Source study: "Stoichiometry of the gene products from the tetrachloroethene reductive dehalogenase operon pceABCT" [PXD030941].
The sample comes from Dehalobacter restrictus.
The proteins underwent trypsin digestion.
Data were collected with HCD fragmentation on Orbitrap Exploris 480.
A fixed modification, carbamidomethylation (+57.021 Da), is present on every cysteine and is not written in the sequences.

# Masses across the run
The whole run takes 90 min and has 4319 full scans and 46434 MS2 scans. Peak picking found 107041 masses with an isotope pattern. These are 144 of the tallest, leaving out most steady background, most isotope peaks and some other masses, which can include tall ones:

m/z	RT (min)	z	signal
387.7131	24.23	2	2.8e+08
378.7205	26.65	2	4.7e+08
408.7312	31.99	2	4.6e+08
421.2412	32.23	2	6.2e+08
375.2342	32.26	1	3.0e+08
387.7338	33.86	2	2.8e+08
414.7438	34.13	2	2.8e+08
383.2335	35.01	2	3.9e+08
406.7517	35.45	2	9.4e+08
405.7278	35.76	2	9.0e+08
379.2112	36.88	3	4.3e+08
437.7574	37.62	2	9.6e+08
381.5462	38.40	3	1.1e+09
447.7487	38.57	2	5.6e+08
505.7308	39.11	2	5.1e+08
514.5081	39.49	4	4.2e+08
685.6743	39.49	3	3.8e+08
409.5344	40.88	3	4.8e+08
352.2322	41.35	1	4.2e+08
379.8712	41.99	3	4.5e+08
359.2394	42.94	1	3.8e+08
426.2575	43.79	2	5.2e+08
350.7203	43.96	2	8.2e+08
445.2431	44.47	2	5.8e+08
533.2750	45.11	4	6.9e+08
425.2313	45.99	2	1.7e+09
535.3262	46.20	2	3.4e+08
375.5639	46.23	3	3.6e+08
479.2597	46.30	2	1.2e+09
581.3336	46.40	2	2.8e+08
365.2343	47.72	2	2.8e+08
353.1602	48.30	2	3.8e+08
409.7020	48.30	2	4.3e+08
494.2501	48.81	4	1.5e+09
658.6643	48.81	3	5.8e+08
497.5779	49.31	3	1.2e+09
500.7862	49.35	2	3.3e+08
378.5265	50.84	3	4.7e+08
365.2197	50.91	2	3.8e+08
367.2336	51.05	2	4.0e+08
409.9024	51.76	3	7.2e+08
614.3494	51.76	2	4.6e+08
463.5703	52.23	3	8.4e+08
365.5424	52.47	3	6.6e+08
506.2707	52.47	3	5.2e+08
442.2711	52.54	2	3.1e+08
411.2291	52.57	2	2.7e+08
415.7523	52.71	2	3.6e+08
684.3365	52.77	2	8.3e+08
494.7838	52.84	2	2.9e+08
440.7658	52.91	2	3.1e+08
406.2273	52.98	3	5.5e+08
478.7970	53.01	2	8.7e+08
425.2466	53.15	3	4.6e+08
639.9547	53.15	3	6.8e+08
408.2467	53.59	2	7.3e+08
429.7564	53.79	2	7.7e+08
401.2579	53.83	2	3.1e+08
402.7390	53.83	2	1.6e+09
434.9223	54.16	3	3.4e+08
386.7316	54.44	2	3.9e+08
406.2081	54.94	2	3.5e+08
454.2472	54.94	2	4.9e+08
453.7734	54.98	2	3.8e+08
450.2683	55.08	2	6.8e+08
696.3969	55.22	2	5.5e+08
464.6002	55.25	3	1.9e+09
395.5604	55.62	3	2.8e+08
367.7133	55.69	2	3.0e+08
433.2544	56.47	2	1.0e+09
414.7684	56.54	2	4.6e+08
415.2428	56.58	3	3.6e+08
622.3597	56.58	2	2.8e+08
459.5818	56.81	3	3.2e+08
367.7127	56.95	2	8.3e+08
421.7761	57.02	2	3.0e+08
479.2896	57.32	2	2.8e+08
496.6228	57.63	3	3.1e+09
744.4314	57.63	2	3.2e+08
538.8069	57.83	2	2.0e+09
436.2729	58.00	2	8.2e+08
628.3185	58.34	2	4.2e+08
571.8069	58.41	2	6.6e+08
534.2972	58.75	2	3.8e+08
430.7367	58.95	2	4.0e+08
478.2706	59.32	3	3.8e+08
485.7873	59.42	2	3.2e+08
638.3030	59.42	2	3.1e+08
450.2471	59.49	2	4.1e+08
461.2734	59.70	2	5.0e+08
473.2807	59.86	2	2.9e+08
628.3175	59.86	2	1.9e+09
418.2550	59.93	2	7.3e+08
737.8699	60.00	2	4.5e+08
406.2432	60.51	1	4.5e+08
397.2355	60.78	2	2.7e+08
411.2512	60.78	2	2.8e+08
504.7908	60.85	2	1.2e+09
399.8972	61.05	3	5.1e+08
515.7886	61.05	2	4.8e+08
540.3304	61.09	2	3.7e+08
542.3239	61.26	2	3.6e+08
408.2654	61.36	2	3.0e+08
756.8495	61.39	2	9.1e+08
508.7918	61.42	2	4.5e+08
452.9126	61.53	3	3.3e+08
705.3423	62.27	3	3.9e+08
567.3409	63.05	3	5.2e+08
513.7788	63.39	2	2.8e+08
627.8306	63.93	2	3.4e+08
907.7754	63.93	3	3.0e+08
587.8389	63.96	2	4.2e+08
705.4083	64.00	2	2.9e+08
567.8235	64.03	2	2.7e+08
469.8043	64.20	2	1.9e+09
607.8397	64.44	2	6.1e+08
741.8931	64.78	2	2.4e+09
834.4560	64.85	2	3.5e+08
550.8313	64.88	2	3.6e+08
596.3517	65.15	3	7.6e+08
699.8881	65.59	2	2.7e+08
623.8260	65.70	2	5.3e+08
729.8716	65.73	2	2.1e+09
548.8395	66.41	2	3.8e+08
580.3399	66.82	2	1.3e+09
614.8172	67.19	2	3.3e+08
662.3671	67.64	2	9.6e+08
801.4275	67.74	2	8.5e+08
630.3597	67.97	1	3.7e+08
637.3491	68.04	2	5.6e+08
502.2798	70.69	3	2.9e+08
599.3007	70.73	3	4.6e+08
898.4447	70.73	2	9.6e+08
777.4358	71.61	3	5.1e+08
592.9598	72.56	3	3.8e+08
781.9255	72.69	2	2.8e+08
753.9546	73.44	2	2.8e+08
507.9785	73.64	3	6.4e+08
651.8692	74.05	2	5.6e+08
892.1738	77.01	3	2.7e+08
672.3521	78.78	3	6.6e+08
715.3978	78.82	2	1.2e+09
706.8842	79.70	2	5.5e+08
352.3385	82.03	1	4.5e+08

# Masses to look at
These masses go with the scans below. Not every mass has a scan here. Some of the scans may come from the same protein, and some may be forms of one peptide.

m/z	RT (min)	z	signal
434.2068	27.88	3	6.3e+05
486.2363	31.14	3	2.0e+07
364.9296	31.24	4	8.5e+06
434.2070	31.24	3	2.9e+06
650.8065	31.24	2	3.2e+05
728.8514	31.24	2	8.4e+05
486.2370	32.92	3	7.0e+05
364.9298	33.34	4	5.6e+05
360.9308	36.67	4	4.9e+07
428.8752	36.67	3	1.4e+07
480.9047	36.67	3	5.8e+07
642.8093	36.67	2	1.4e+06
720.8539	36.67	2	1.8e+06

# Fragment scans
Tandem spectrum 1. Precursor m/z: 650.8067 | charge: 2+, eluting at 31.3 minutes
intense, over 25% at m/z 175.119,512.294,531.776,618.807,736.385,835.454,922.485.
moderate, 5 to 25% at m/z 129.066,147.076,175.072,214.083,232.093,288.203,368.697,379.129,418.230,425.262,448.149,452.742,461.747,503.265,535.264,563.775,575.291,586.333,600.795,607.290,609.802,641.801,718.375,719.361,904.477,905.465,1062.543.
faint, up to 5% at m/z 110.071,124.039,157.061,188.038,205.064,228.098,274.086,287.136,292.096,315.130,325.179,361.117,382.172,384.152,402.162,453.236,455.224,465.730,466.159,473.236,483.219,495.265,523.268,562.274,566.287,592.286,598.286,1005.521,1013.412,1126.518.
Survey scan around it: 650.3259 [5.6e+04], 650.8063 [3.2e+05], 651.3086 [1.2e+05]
Top candidate: SSGM[+15.9949]SVSHSHIR
Certainty: almost certain, 99%
From: Large ribosomal subunit protein bL28 (rpmB, A0A857DHM6)
Matched peaks: 736.385 [y6], 618.807 [parent-CH4SO^2+], 922.485 [y8], 512.294 [y4], 175.119 [y1], 835.454 [y7], 531.776 [y10-CH4SO^2+], 232.093 [b3], 563.775 [y10^2+], 214.083 [b3-H2O], 425.262 [y3], 575.291 [y11-CH4SO^2+], 461.747 [y8^2+], 641.801 [parent-H2O^2+], 503.265 [y9-CH4SO^2+], 607.290 [y11^2+], 1062.543 [y10-CH4SO], 288.203 [y2], 535.264 [y9^2+], 379.129 [b4], 718.375 [y6-H2O], 147.076 [a2], 904.477 [y8-H2O], 368.697 [y6^2+], 719.361 [y6-NH3], 452.742 [y8-H2O^2+], 905.465 [y8-NH3], 175.072 [b2], 418.230 [y7^2+], 448.149 [b5-H2O], 292.096 [internal-SGM[+15.9949]], 205.064 [internal-GM[+15.9949]], 157.061 [b2-H2O], 361.117 [b4-H2O], 315.130 [b4-CH4SO], 274.086 [internal-SGM[+15.9949]-H2O], 1005.521 [y9-CH4SO], 598.286 [y11-H2O^2+], 453.236 [y8-NH3^2+], 495.265 [y4-NH3], 110.071 [imm H], 402.162 [b5-CH4SO], 466.159 [b5], 1013.412 [b10]

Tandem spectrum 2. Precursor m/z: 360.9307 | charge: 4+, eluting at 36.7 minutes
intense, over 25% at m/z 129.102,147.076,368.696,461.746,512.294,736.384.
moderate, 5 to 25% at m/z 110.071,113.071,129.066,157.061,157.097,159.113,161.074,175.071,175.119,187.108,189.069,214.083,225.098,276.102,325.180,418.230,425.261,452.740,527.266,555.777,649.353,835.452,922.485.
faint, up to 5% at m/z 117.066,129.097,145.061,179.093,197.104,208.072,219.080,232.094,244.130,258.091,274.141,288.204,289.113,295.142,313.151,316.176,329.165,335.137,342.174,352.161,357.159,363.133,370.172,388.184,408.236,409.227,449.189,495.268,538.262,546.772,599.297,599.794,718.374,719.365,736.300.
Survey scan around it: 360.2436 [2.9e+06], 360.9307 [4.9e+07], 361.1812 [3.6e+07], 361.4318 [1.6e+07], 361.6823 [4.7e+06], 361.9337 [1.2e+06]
Relative to scan 1, the neutral mass is about 140.09 Da heavier. Recurring here: scan 1's y3, y4, y6, y6^2+, y7, y7^2+, y8 and y8^2+.
Top candidate: GVSSGMSVSHSHIR
Certainty: almost certain, 99%
From: Large ribosomal subunit protein bL28 (rpmB, A0A857DHM6)
Matched peaks: 129.102 [a2], 736.384 [y6], 512.294 [y4], 147.076 [internal-SS-CO], 461.746 [y8^2+], 368.696 [y6^2+], 159.113 [internal-VS-CO], 649.353 [y5], 555.777 [y10^2+], 157.097 [b2], 175.119 [y1], 922.485 [y8], 325.180 [y5^2+], 225.098 [internal-SH], 175.071 [internal-SS], 110.071 [imm H], 187.108 [internal-VS], 214.083 [internal-SSG-H2O], 835.452 [y7], 425.261 [y3], 418.230 [y7^2+], 276.102 [internal-SGM], 161.074 [internal-GM-CO], 527.266 [y9^2+], 189.069 [internal-GM], 452.740 [y8-H2O^2+], 157.061 [internal-SS-H2O], 288.204 [y2], 258.091 [internal-SGM-H2O], 599.794 [y11^2+ isotope], 232.094 [internal-SSG], 599.297 [y11^2+], 718.374 [y6-H2O], 546.772 [y10-H2O^2+], 719.365 [y6-NH3], 197.104 [internal-SH-CO], 316.176 [y5-H2O^2+], 145.061 [internal-SG], 370.172 [b5-H2O], 408.236 [y3-NH3], 495.268 [y4-NH3], 313.151 [b4-H2O], 363.133 [internal-SSGM], 244.130 [b3], 117.066 [internal-SG-CO], 219.080 [internal-MS], 409.227 [y7-H2O^2+], 274.141 [internal-VSS], 388.184 [b5], 449.189 [internal-SHSH]

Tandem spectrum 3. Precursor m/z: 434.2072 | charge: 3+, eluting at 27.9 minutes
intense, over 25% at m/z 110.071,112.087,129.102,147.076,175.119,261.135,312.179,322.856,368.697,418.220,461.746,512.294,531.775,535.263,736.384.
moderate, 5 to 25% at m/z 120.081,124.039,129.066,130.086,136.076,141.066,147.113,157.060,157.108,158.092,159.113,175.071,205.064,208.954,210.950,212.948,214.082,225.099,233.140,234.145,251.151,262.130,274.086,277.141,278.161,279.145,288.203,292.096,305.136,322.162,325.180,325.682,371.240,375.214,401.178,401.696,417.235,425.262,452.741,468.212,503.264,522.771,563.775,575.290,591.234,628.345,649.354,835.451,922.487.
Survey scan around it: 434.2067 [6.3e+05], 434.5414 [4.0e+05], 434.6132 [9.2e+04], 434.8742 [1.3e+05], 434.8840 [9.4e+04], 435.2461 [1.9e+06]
Same neutral mass as scan 1, in a different charge state, but 3 min earlier. Shared peaks include scan 1's y4, y6, y6^2+, y7, y8, y8^2+, y9^2+ and y10^2+.
Top candidate: SSGM[+15.9949]SVSHSHIR
Certainty: almost certain, 99%
From: Large ribosomal subunit protein bL28 (rpmB, A0A857DHM6)
Matched peaks: 175.119 [y1], 110.071 [imm H], 736.384 [y6], 147.076 [a2], 512.294 [y4], 461.746 [y8^2+], 531.775 [y10-CH4SO^2+], 112.087 [imm R-NH3], 368.697 [y6^2+], 535.263 [y9^2+], 175.071 [b2], 922.487 [y8], 649.354 [y5], 452.741 [y8-H2O^2+], 563.775 [y10^2+], 158.092 [y1-NH3], 425.262 [y3], 214.082 [b3-H2O], 292.096 [internal-SGM[+15.9949]], 835.451 [y7], 157.060 [b2-H2O], 503.264 [y9-CH4SO^2+], 157.108 [y1-H2O], 325.180 [y5^2+], 205.064 [internal-GM[+15.9949]], 288.203 [y2], 225.099 [internal-SH], 251.151 [internal-HI], 274.086 [internal-SGM[+15.9949]-H2O]

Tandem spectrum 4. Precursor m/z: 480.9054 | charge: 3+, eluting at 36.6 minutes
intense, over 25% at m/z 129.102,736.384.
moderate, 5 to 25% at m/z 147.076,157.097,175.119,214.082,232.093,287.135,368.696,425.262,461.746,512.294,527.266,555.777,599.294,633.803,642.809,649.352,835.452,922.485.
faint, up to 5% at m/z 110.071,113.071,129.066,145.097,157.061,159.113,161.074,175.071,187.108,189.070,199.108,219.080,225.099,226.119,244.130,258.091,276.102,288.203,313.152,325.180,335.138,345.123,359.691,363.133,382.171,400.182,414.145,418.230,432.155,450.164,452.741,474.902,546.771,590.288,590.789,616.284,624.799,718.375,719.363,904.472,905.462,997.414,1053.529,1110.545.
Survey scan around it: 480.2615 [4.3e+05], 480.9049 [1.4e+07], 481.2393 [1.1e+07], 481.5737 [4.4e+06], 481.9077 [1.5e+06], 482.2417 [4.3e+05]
The same neutral mass as scan 2, in a different charge state and at about the same time. The peaks in common include scan 2's y6^2+, y7, y7^2+, y8, y8^2+, y9^2+, y10^2+ and y11^2+.
Top candidate: GVSSGMSVSHSHIR
Certainty: almost certain, 99%
From: Large ribosomal subunit protein bL28 (rpmB, A0A857DHM6)
Matched peaks: 129.102 [a2], 736.384 [y6], 157.097 [b2], 922.485 [y8], 642.809 [y12^2+], 512.294 [y4], 555.777 [y10^2+], 649.352 [y5], 835.452 [y7], 461.746 [y8^2+], 599.294 [y11^2+], 232.093 [internal-SSG], 175.119 [y1], 214.082 [internal-SSG-H2O], 527.266 [y9^2+], 368.696 [y6^2+], 425.262 [y3], 147.076 [internal-SS-CO], 633.803 [b13^2+], 418.230 [y7^2+], 276.102 [internal-SGM], 175.071 [internal-SS], 288.203 [y2], 325.180 [y5^2+], 1110.545 [y10], 718.375 [y6-H2O], 159.113 [internal-VS-CO], 110.071 [imm H], 157.061 [internal-SS-H2O], 363.133 [internal-SSGM], 244.130 [b3], 1053.529 [y9], 452.741 [y8-H2O^2+], 161.074 [internal-GM-CO], 258.091 [internal-SGM-H2O], 905.462 [y8-NH3], 590.789 [y11-H2O^2+ isotope], 546.771 [y10-H2O^2+], 189.070 [internal-GM], 226.119 [b3-H2O], 719.363 [y6-NH3], 904.472 [y8-H2O], 590.288 [y11-H2O^2+], 225.099 [internal-SH], 474.902 [parent-H2O^3+], 313.152 [b4-H2O], 187.108 [internal-VS], 359.691 [y6-H2O^2+], 219.080 [internal-MS]

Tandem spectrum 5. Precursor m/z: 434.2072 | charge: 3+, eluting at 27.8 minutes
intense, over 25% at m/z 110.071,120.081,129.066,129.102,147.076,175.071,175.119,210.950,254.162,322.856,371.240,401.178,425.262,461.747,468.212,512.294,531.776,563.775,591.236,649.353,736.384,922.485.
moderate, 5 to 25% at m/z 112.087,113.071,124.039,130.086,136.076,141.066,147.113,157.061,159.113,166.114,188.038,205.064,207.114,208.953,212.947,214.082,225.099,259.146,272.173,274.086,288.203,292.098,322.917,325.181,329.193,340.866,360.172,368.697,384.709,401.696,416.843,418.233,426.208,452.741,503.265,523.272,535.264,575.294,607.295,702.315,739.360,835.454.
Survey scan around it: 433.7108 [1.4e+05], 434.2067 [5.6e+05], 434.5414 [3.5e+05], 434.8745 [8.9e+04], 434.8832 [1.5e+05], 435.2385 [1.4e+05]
The same precursor as scan 3 and at about the same time. Recurring here: that scan's y5^2+, y6, y6^2+, y7, y8, y8^2+, y9^2+ and y10^2+.
Top candidate: SSGM[+15.9949]SVSHSHIR
Certainty: almost certain, 99%
From: Large ribosomal subunit protein bL28 (rpmB, A0A857DHM6)
Matched peaks: 175.119 [y1], 147.076 [a2], 736.384 [y6], 110.071 [imm H], 512.294 [y4], 531.776 [y10-CH4SO^2+], 461.747 [y8^2+], 649.353 [y5], 563.775 [y10^2+], 175.071 [b2], 922.485 [y8], 425.262 [y3], 368.697 [y6^2+], 452.741 [y8-H2O^2+], 535.264 [y9^2+], 835.454 [y7], 325.181 [y5^2+], 575.294 [y11-CH4SO^2+], 214.082 [b3-H2O], 418.233 [y7^2+], 225.099 [internal-SH], 205.064 [internal-GM[+15.9949]], 288.203 [y2], 112.087 [imm R-NH3], 292.098 [internal-SGM[+15.9949]], 503.265 [y9-CH4SO^2+], 157.061 [b2-H2O], 274.086 [internal-SGM[+15.9949]-H2O], 607.295 [y11^2+]

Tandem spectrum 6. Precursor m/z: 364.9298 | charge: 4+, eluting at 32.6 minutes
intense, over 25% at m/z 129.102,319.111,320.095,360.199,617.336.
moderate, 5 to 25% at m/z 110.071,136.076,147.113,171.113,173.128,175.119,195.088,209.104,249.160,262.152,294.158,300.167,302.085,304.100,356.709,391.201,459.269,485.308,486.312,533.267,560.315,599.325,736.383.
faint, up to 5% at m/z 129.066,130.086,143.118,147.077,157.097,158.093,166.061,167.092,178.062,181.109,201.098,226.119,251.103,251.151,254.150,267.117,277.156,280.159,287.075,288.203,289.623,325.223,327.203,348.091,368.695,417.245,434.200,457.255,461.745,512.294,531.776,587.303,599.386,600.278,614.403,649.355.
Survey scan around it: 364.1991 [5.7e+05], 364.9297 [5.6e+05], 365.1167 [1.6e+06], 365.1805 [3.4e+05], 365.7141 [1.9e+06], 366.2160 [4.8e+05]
Against scan 4, this peptide measures about 16.00 Da heavier. The peaks in common include scan 4's b2, y1, y2, y4, y5, y6, y6^2+ and y8^2+.
Top candidate: GVSSGM[+15.9949]SVSHSHIR
Certainty: almost certain, 99%
From: Large ribosomal subunit protein bL28 (rpmB, A0A857DHM6)
Matched peaks: 129.102 [a2], 110.071 [imm H], 175.119 [y1], 736.383 [y6], 288.203 [y2], 512.294 [y4], 434.200 [y12^3+], 157.097 [b2], 649.355 [y5], 461.745 [y8^2+], 226.119 [b3-H2O], 368.695 [y6^2+], 158.093 [y1-NH3]

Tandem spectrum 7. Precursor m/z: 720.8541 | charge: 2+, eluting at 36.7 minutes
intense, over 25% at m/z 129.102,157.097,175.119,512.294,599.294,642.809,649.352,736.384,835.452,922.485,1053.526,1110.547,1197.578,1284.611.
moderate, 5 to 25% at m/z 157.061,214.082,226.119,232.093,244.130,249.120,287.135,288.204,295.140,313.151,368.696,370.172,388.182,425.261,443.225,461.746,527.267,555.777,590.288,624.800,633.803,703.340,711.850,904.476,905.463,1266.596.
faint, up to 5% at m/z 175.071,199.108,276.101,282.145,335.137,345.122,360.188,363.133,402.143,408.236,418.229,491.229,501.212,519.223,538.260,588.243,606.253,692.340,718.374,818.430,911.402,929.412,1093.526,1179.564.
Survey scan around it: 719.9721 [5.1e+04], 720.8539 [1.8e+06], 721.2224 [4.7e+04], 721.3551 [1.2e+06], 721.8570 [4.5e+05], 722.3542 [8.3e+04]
The same neutral mass as scan 2, at another charge and at about the same time. Shared peaks include scan 2's y6, y7, y7^2+, y8, y8^2+, y9^2+, y10^2+ and y11^2+.
Top candidate: GVSSGMSVSHSHIR
Certainty: almost certain, 99%
From: Large ribosomal subunit protein bL28 (rpmB, A0A857DHM6)
Matched peaks: 736.384 [y6], 922.485 [y8], 129.102 [a2], 642.809 [y12^2+], 1110.547 [y10], 835.452 [y7], 512.294 [y4], 1284.611 [y12], 649.352 [y5], 157.097 [b2], 1197.578 [y11], 599.294 [y11^2+], 1053.526 [y9], 175.119 [y1], 555.777 [y10^2+], 461.746 [y8^2+], 425.261 [y3], 244.130 [b3], 711.850 [parent-H2O^2+], 527.267 [y9^2+], 633.803 [b13^2+], 288.204 [y2], 214.082 [internal-SSG-H2O], 226.119 [b3-H2O], 313.151 [b4-H2O], 904.476 [y8-H2O], 232.093 [internal-SSG], 1266.596 [b13], 388.182 [b5], 157.061 [internal-SS-H2O], 370.172 [b5-H2O], 905.463 [y8-NH3], 590.288 [y11-H2O^2+], 718.374 [y6-H2O], 276.101 [internal-SGM], 363.133 [internal-SSGM], 588.243 [b7-H2O], 1179.564 [y11-H2O], 692.340 [y13^2+], 1093.526 [y10-NH3], 929.412 [b10], 606.253 [b7], 360.188 [a5], 519.223 [b6], 175.071 [internal-SS], 418.229 [y7^2+], 501.212 [b6-H2O], 408.236 [y3-NH3], 911.402 [b10-H2O], 818.430 [y7-NH3], 491.229 [a6]

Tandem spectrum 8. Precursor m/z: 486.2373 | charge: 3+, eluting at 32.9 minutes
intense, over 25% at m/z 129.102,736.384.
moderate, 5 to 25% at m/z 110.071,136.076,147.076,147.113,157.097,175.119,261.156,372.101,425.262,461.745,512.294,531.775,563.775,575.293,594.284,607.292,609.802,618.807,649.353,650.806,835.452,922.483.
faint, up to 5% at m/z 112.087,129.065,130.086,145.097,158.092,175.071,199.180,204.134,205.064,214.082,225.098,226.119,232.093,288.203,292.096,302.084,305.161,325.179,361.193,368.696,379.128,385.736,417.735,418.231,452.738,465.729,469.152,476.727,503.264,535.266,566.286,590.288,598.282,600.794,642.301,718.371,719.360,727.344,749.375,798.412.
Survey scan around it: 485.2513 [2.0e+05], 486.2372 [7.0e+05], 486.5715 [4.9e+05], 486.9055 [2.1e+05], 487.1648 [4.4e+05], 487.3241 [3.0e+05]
Same neutral mass as scan 6, in a different charge state and at about the same time. The peaks in common include scan 6's b2, y1, y2, y4, y5, y6, y6^2+ and y8^2+.
Top candidate: GVSSGM[+15.9949]SVSHSHIR
Certainty: almost certain, 99%
From: Large ribosomal subunit protein bL28 (rpmB, A0A857DHM6)
Matched peaks: 129.102 [a2], 736.384 [y6], 175.119 [y1], 157.097 [b2], 618.807 [y12-CH4SO^2+], 650.806 [y12^2+], 512.294 [y4], 922.483 [y8], 563.775 [y10^2+], 649.353 [y5], 531.775 [y10-CH4SO^2+], 835.452 [y7], 110.071 [imm H], 575.293 [y11-CH4SO^2+], 607.292 [y11^2+], 461.745 [y8^2+], 425.262 [y3], 147.076 [internal-SS-CO], 535.266 [y9^2+], 232.093 [internal-SSG], 368.696 [y6^2+], 158.092 [y1-NH3], 288.203 [y2], 503.264 [y9-CH4SO^2+], 214.082 [internal-SSG-H2O], 418.231 [y7^2+], 175.071 [internal-SS], 598.282 [y11-H2O^2+], 379.128 [internal-SSGM[+15.9949]], 226.119 [b3-H2O], 292.096 [internal-SGM[+15.9949]], 718.371 [y6-H2O], 225.098 [internal-SH], 719.360 [y6-NH3], 452.738 [y8-H2O^2+], 112.087 [imm R-NH3], 205.064 [internal-GM[+15.9949]], 325.179 [y5^2+]

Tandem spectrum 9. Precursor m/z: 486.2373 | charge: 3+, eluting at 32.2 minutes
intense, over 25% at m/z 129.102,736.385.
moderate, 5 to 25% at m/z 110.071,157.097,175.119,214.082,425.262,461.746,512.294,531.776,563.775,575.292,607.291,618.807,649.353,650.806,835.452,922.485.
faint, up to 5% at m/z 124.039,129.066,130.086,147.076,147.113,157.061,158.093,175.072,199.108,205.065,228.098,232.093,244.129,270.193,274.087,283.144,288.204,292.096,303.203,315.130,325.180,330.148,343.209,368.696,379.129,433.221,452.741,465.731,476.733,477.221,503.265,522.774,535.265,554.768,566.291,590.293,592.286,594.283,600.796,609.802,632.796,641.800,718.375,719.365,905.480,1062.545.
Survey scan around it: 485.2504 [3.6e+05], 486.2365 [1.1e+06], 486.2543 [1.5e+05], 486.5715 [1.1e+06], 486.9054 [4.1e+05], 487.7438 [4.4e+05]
Same precursor as scan 8. The peaks in common include scan 8's y6^2+, y7, y8, y8^2+, y9^2+, y10^2+, y11^2+ and y12^2+.
Top candidate: GVSSGM[+15.9949]SVSHSHIR
Certainty: almost certain, 99%
From: Large ribosomal subunit protein bL28 (rpmB, A0A857DHM6)
Matched peaks: 129.102 [a2], 736.385 [y6], 618.807 [y12-CH4SO^2+], 157.097 [b2], 175.119 [y1], 650.806 [y12^2+], 512.294 [y4], 922.485 [y8], 649.353 [y5], 531.776 [y10-CH4SO^2+], 563.775 [y10^2+], 835.452 [y7], 461.746 [y8^2+], 607.291 [y11^2+], 575.292 [y11-CH4SO^2+], 214.082 [internal-SSG-H2O], 425.262 [y3], 110.071 [imm H], 147.076 [internal-SS-CO], 368.696 [y6^2+], 232.093 [internal-SSG], 288.204 [y2], 535.265 [y9^2+], 175.072 [internal-SS], 503.265 [y9-CH4SO^2+], 641.800 [b13^2+], 379.129 [internal-SSGM[+15.9949]], 452.741 [y8-H2O^2+], 325.180 [y5^2+], 205.065 [internal-GM[+15.9949]], 270.193 [y2-H2O], 244.129 [b3], 554.768 [y10-H2O^2+], 292.096 [internal-SGM[+15.9949]], 632.796 [b13-H2O^2+], 157.061 [internal-SS-H2O], 718.375 [y6-H2O], 719.365 [y6-NH3], 1062.545 [y10-CH4SO], 158.093 [y1-NH3], 274.087 [internal-SGM[+15.9949]-H2O]

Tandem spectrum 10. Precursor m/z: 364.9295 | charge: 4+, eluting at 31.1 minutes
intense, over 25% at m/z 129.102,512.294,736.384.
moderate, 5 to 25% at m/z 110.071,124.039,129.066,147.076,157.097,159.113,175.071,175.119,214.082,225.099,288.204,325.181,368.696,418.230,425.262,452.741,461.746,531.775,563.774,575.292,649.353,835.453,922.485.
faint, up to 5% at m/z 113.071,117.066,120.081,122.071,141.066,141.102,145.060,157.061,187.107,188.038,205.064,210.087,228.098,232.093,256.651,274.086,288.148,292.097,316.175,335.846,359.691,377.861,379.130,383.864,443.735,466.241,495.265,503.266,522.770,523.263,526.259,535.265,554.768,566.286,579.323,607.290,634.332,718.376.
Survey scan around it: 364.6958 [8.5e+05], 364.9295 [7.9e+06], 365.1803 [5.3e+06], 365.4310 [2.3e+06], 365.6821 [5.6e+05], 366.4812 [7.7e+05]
Same neutral mass as scan 8, at another charge, but 2 min earlier. Shared peaks include scan 8's y6^2+, y7, y7^2+, y8, y8^2+, y9^2+, y10^2+ and y11^2+.
Top candidate: GVSSGM[+15.9949]SVSHSHIR
Certainty: almost certain, 99%
From: Large ribosomal subunit protein bL28 (rpmB, A0A857DHM6)
Matched peaks: 129.102 [a2], 736.384 [y6], 512.294 [y4], 147.076 [internal-SS-CO], 461.746 [y8^2+], 368.696 [y6^2+], 157.097 [b2], 531.775 [y10-CH4SO^2+], 175.119 [y1], 649.353 [y5], 452.741 [y8-H2O^2+], 110.071 [imm H], 175.071 [internal-SS], 159.113 [internal-VS-CO], 922.485 [y8], 325.181 [y5^2+], 425.262 [y3], 225.099 [internal-SH], 418.230 [y7^2+], 563.774 [y10^2+], 214.082 [internal-SSG-H2O], 288.204 [y2], 835.453 [y7], 575.292 [y11-CH4SO^2+], 205.064 [internal-GM[+15.9949]], 145.060 [internal-SG], 157.061 [internal-SS-H2O], 503.266 [y9-CH4SO^2+], 535.265 [y9^2+], 607.290 [y11^2+], 187.107 [internal-VS], 359.691 [y6-H2O^2+], 256.651 [y4^2+], 718.376 [y6-H2O], 274.086 [internal-SGM[+15.9949]-H2O], 292.097 [internal-SGM[+15.9949]], 316.175 [y5-H2O^2+], 554.768 [y10-H2O^2+], 232.093 [internal-SSG], 117.066 [internal-SG-CO], 526.259 [y9-H2O^2+], 379.130 [internal-SSGM[+15.9949]], 495.265 [y4-NH3]

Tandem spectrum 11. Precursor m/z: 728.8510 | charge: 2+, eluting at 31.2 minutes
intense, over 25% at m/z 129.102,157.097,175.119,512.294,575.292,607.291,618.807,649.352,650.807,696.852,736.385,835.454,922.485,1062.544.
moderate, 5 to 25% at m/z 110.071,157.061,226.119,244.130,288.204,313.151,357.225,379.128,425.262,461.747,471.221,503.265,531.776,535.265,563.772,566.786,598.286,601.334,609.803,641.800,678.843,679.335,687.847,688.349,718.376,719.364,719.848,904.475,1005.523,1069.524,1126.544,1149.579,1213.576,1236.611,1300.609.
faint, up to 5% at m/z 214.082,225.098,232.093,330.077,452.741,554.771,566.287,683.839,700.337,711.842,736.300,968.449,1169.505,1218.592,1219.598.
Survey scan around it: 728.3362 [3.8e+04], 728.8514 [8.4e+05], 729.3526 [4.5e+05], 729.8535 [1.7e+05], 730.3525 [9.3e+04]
Same neutral mass as scan 10, in a different charge state and at about the same time. Shared peaks include that scan's y5, y6, y7, y8, y8^2+, y9^2+, y10^2+ and y11^2+.
Top candidate: GVSSGM[+15.9949]SVSHSHIR
Certainty: almost certain, 99%
From: Large ribosomal subunit protein bL28 (rpmB, A0A857DHM6)
Matched peaks: 736.385 [y6], 696.852 [parent-CH4SO^2+], 922.485 [y8], 618.807 [y12-CH4SO^2+], 512.294 [y4], 129.102 [a2], 650.807 [y12^2+], 649.352 [y5], 175.119 [y1], 835.454 [y7], 607.291 [y11^2+], 157.097 [b2], 575.292 [y11-CH4SO^2+], 1062.544 [y10-CH4SO], 425.262 [y3], 288.204 [y2], 531.776 [y10-CH4SO^2+], 563.772 [y10^2+], 1236.611 [y12-CH4SO], 1005.523 [y9-CH4SO], 461.747 [y8^2+], 1149.579 [y11-CH4SO], 535.265 [y9^2+], 1300.609 [y12], 719.848 [parent-H2O^2+], 244.130 [b3], 1126.544 [y10], 226.119 [b3-H2O], 641.800 [b13^2+], 503.265 [y9-CH4SO^2+], 110.071 [imm H], 904.475 [y8-H2O], 1213.576 [y11], 313.151 [b4-H2O], 718.376 [y6-H2O], 379.128 [internal-SSGM[+15.9949]], 1069.524 [y9], 598.286 [y11-H2O^2+], 719.364 [y6-NH3], 471.221 [b6-CH4SO], 225.098 [internal-SH], 232.093 [internal-SSG], 1219.598 [b13-CH4SO isotope], 1218.592 [b13-CH4SO], 1169.505 [b12], 214.082 [internal-SSG-H2O], 452.741 [y8-H2O^2+], 968.449 [b11-CH4SO], 554.771 [y10-H2O^2+], 700.337 [y13^2+]

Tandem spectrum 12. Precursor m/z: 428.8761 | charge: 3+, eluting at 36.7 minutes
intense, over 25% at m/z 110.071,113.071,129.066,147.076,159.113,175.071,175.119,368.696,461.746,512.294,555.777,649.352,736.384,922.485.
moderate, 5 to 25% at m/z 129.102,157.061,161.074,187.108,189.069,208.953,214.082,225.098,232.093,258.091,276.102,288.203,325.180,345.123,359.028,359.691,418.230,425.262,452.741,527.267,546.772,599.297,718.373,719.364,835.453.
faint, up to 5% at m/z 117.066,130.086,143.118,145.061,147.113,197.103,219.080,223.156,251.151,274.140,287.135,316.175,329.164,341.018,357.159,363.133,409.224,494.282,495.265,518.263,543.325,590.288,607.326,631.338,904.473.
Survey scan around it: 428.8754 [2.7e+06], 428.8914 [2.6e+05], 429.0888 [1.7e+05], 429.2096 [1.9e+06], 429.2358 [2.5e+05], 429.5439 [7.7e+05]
Compared with scan 1, this peptide measures about 15.99 Da lighter. Shared peaks include scan 1's y3, y4, y6, y6^2+, y7, y7^2+, y8 and y8^2+. Shifted by that mass, divided by the ion's charge: scan 1's b4 to 363.133, y9^2+ to 527.267, y10^2+ to 555.777, y11^2+ to 599.297.
Top candidate: SSGMSVSHSHIR
Certainty: almost certain, 99%
From: Large ribosomal subunit protein bL28 (rpmB, A0A857DHM6)
Matched peaks: 736.384 [y6], 147.076 [a2], 512.294 [y4], 461.746 [y8^2+], 649.352 [y5], 922.485 [y8], 555.777 [y10^2+], 368.696 [y6^2+], 175.071 [b2], 110.071 [imm H], 159.113 [internal-SV-CO], 175.119 [y1], 835.453 [y7], 325.180 [y5^2+], 214.082 [b3-H2O], 276.102 [internal-SGM], 161.074 [internal-GM-CO], 425.262 [y3], 527.267 [y9^2+], 189.069 [internal-GM], 258.091 [internal-SGM-H2O], 157.061 [b2-H2O], 418.230 [y7^2+], 452.741 [y8-H2O^2+], 359.691 [y6-H2O^2+], 288.203 [y2], 225.098 [internal-SH], 599.297 [y11^2+], 232.093 [b3], 718.373 [y6-H2O], 187.108 [internal-SV], 719.364 [y6-NH3], 546.772 [y10-H2O^2+], 345.123 [b4-H2O], 145.061 [internal-SG], 316.175 [y5-H2O^2+], 590.288 [y11-H2O^2+], 274.140 [internal-SVS], 904.473 [y8-H2O], 223.156 [internal-HI-CO], 518.263 [y9-H2O^2+], 197.103 [internal-SH-CO], 219.080 [internal-MS], 117.066 [internal-SG-CO], 363.133 [b4], 409.224 [y7-H2O^2+], 251.151 [internal-HI], 494.282 [y4-H2O], 631.338 [y5-H2O], 495.265 [y4-NH3]

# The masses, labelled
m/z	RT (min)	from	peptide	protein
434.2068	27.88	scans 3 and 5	SSGM[+15.9949]SVSHSHIR	rpmB
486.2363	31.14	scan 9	GVSSGM[+15.9949]SVSHSHIR	rpmB
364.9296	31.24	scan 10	GVSSGM[+15.9949]SVSHSHIR	rpmB
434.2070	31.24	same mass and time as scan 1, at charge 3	SSGM[+15.9949]SVSHSHIR	rpmB
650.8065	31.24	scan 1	SSGM[+15.9949]SVSHSHIR	rpmB
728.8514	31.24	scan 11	GVSSGM[+15.9949]SVSHSHIR	rpmB
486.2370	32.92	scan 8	GVSSGM[+15.9949]SVSHSHIR	rpmB
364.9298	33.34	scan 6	GVSSGM[+15.9949]SVSHSHIR	rpmB
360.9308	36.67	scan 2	GVSSGMSVSHSHIR	rpmB
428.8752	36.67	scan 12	SSGMSVSHSHIR	rpmB
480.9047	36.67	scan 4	GVSSGMSVSHSHIR	rpmB
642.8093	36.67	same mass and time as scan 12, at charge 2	SSGMSVSHSHIR	rpmB
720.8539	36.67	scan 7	GVSSGMSVSHSHIR	rpmB

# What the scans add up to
- Scans 1, 2, 3, 4, 5, 6, 7, 8, 9, 10, 11 and 12: 2 peptides of Large ribosomal subunit protein bL28 (rpmB, A0A857DHM6). These scans cover residues 11-24 of its 63 residues.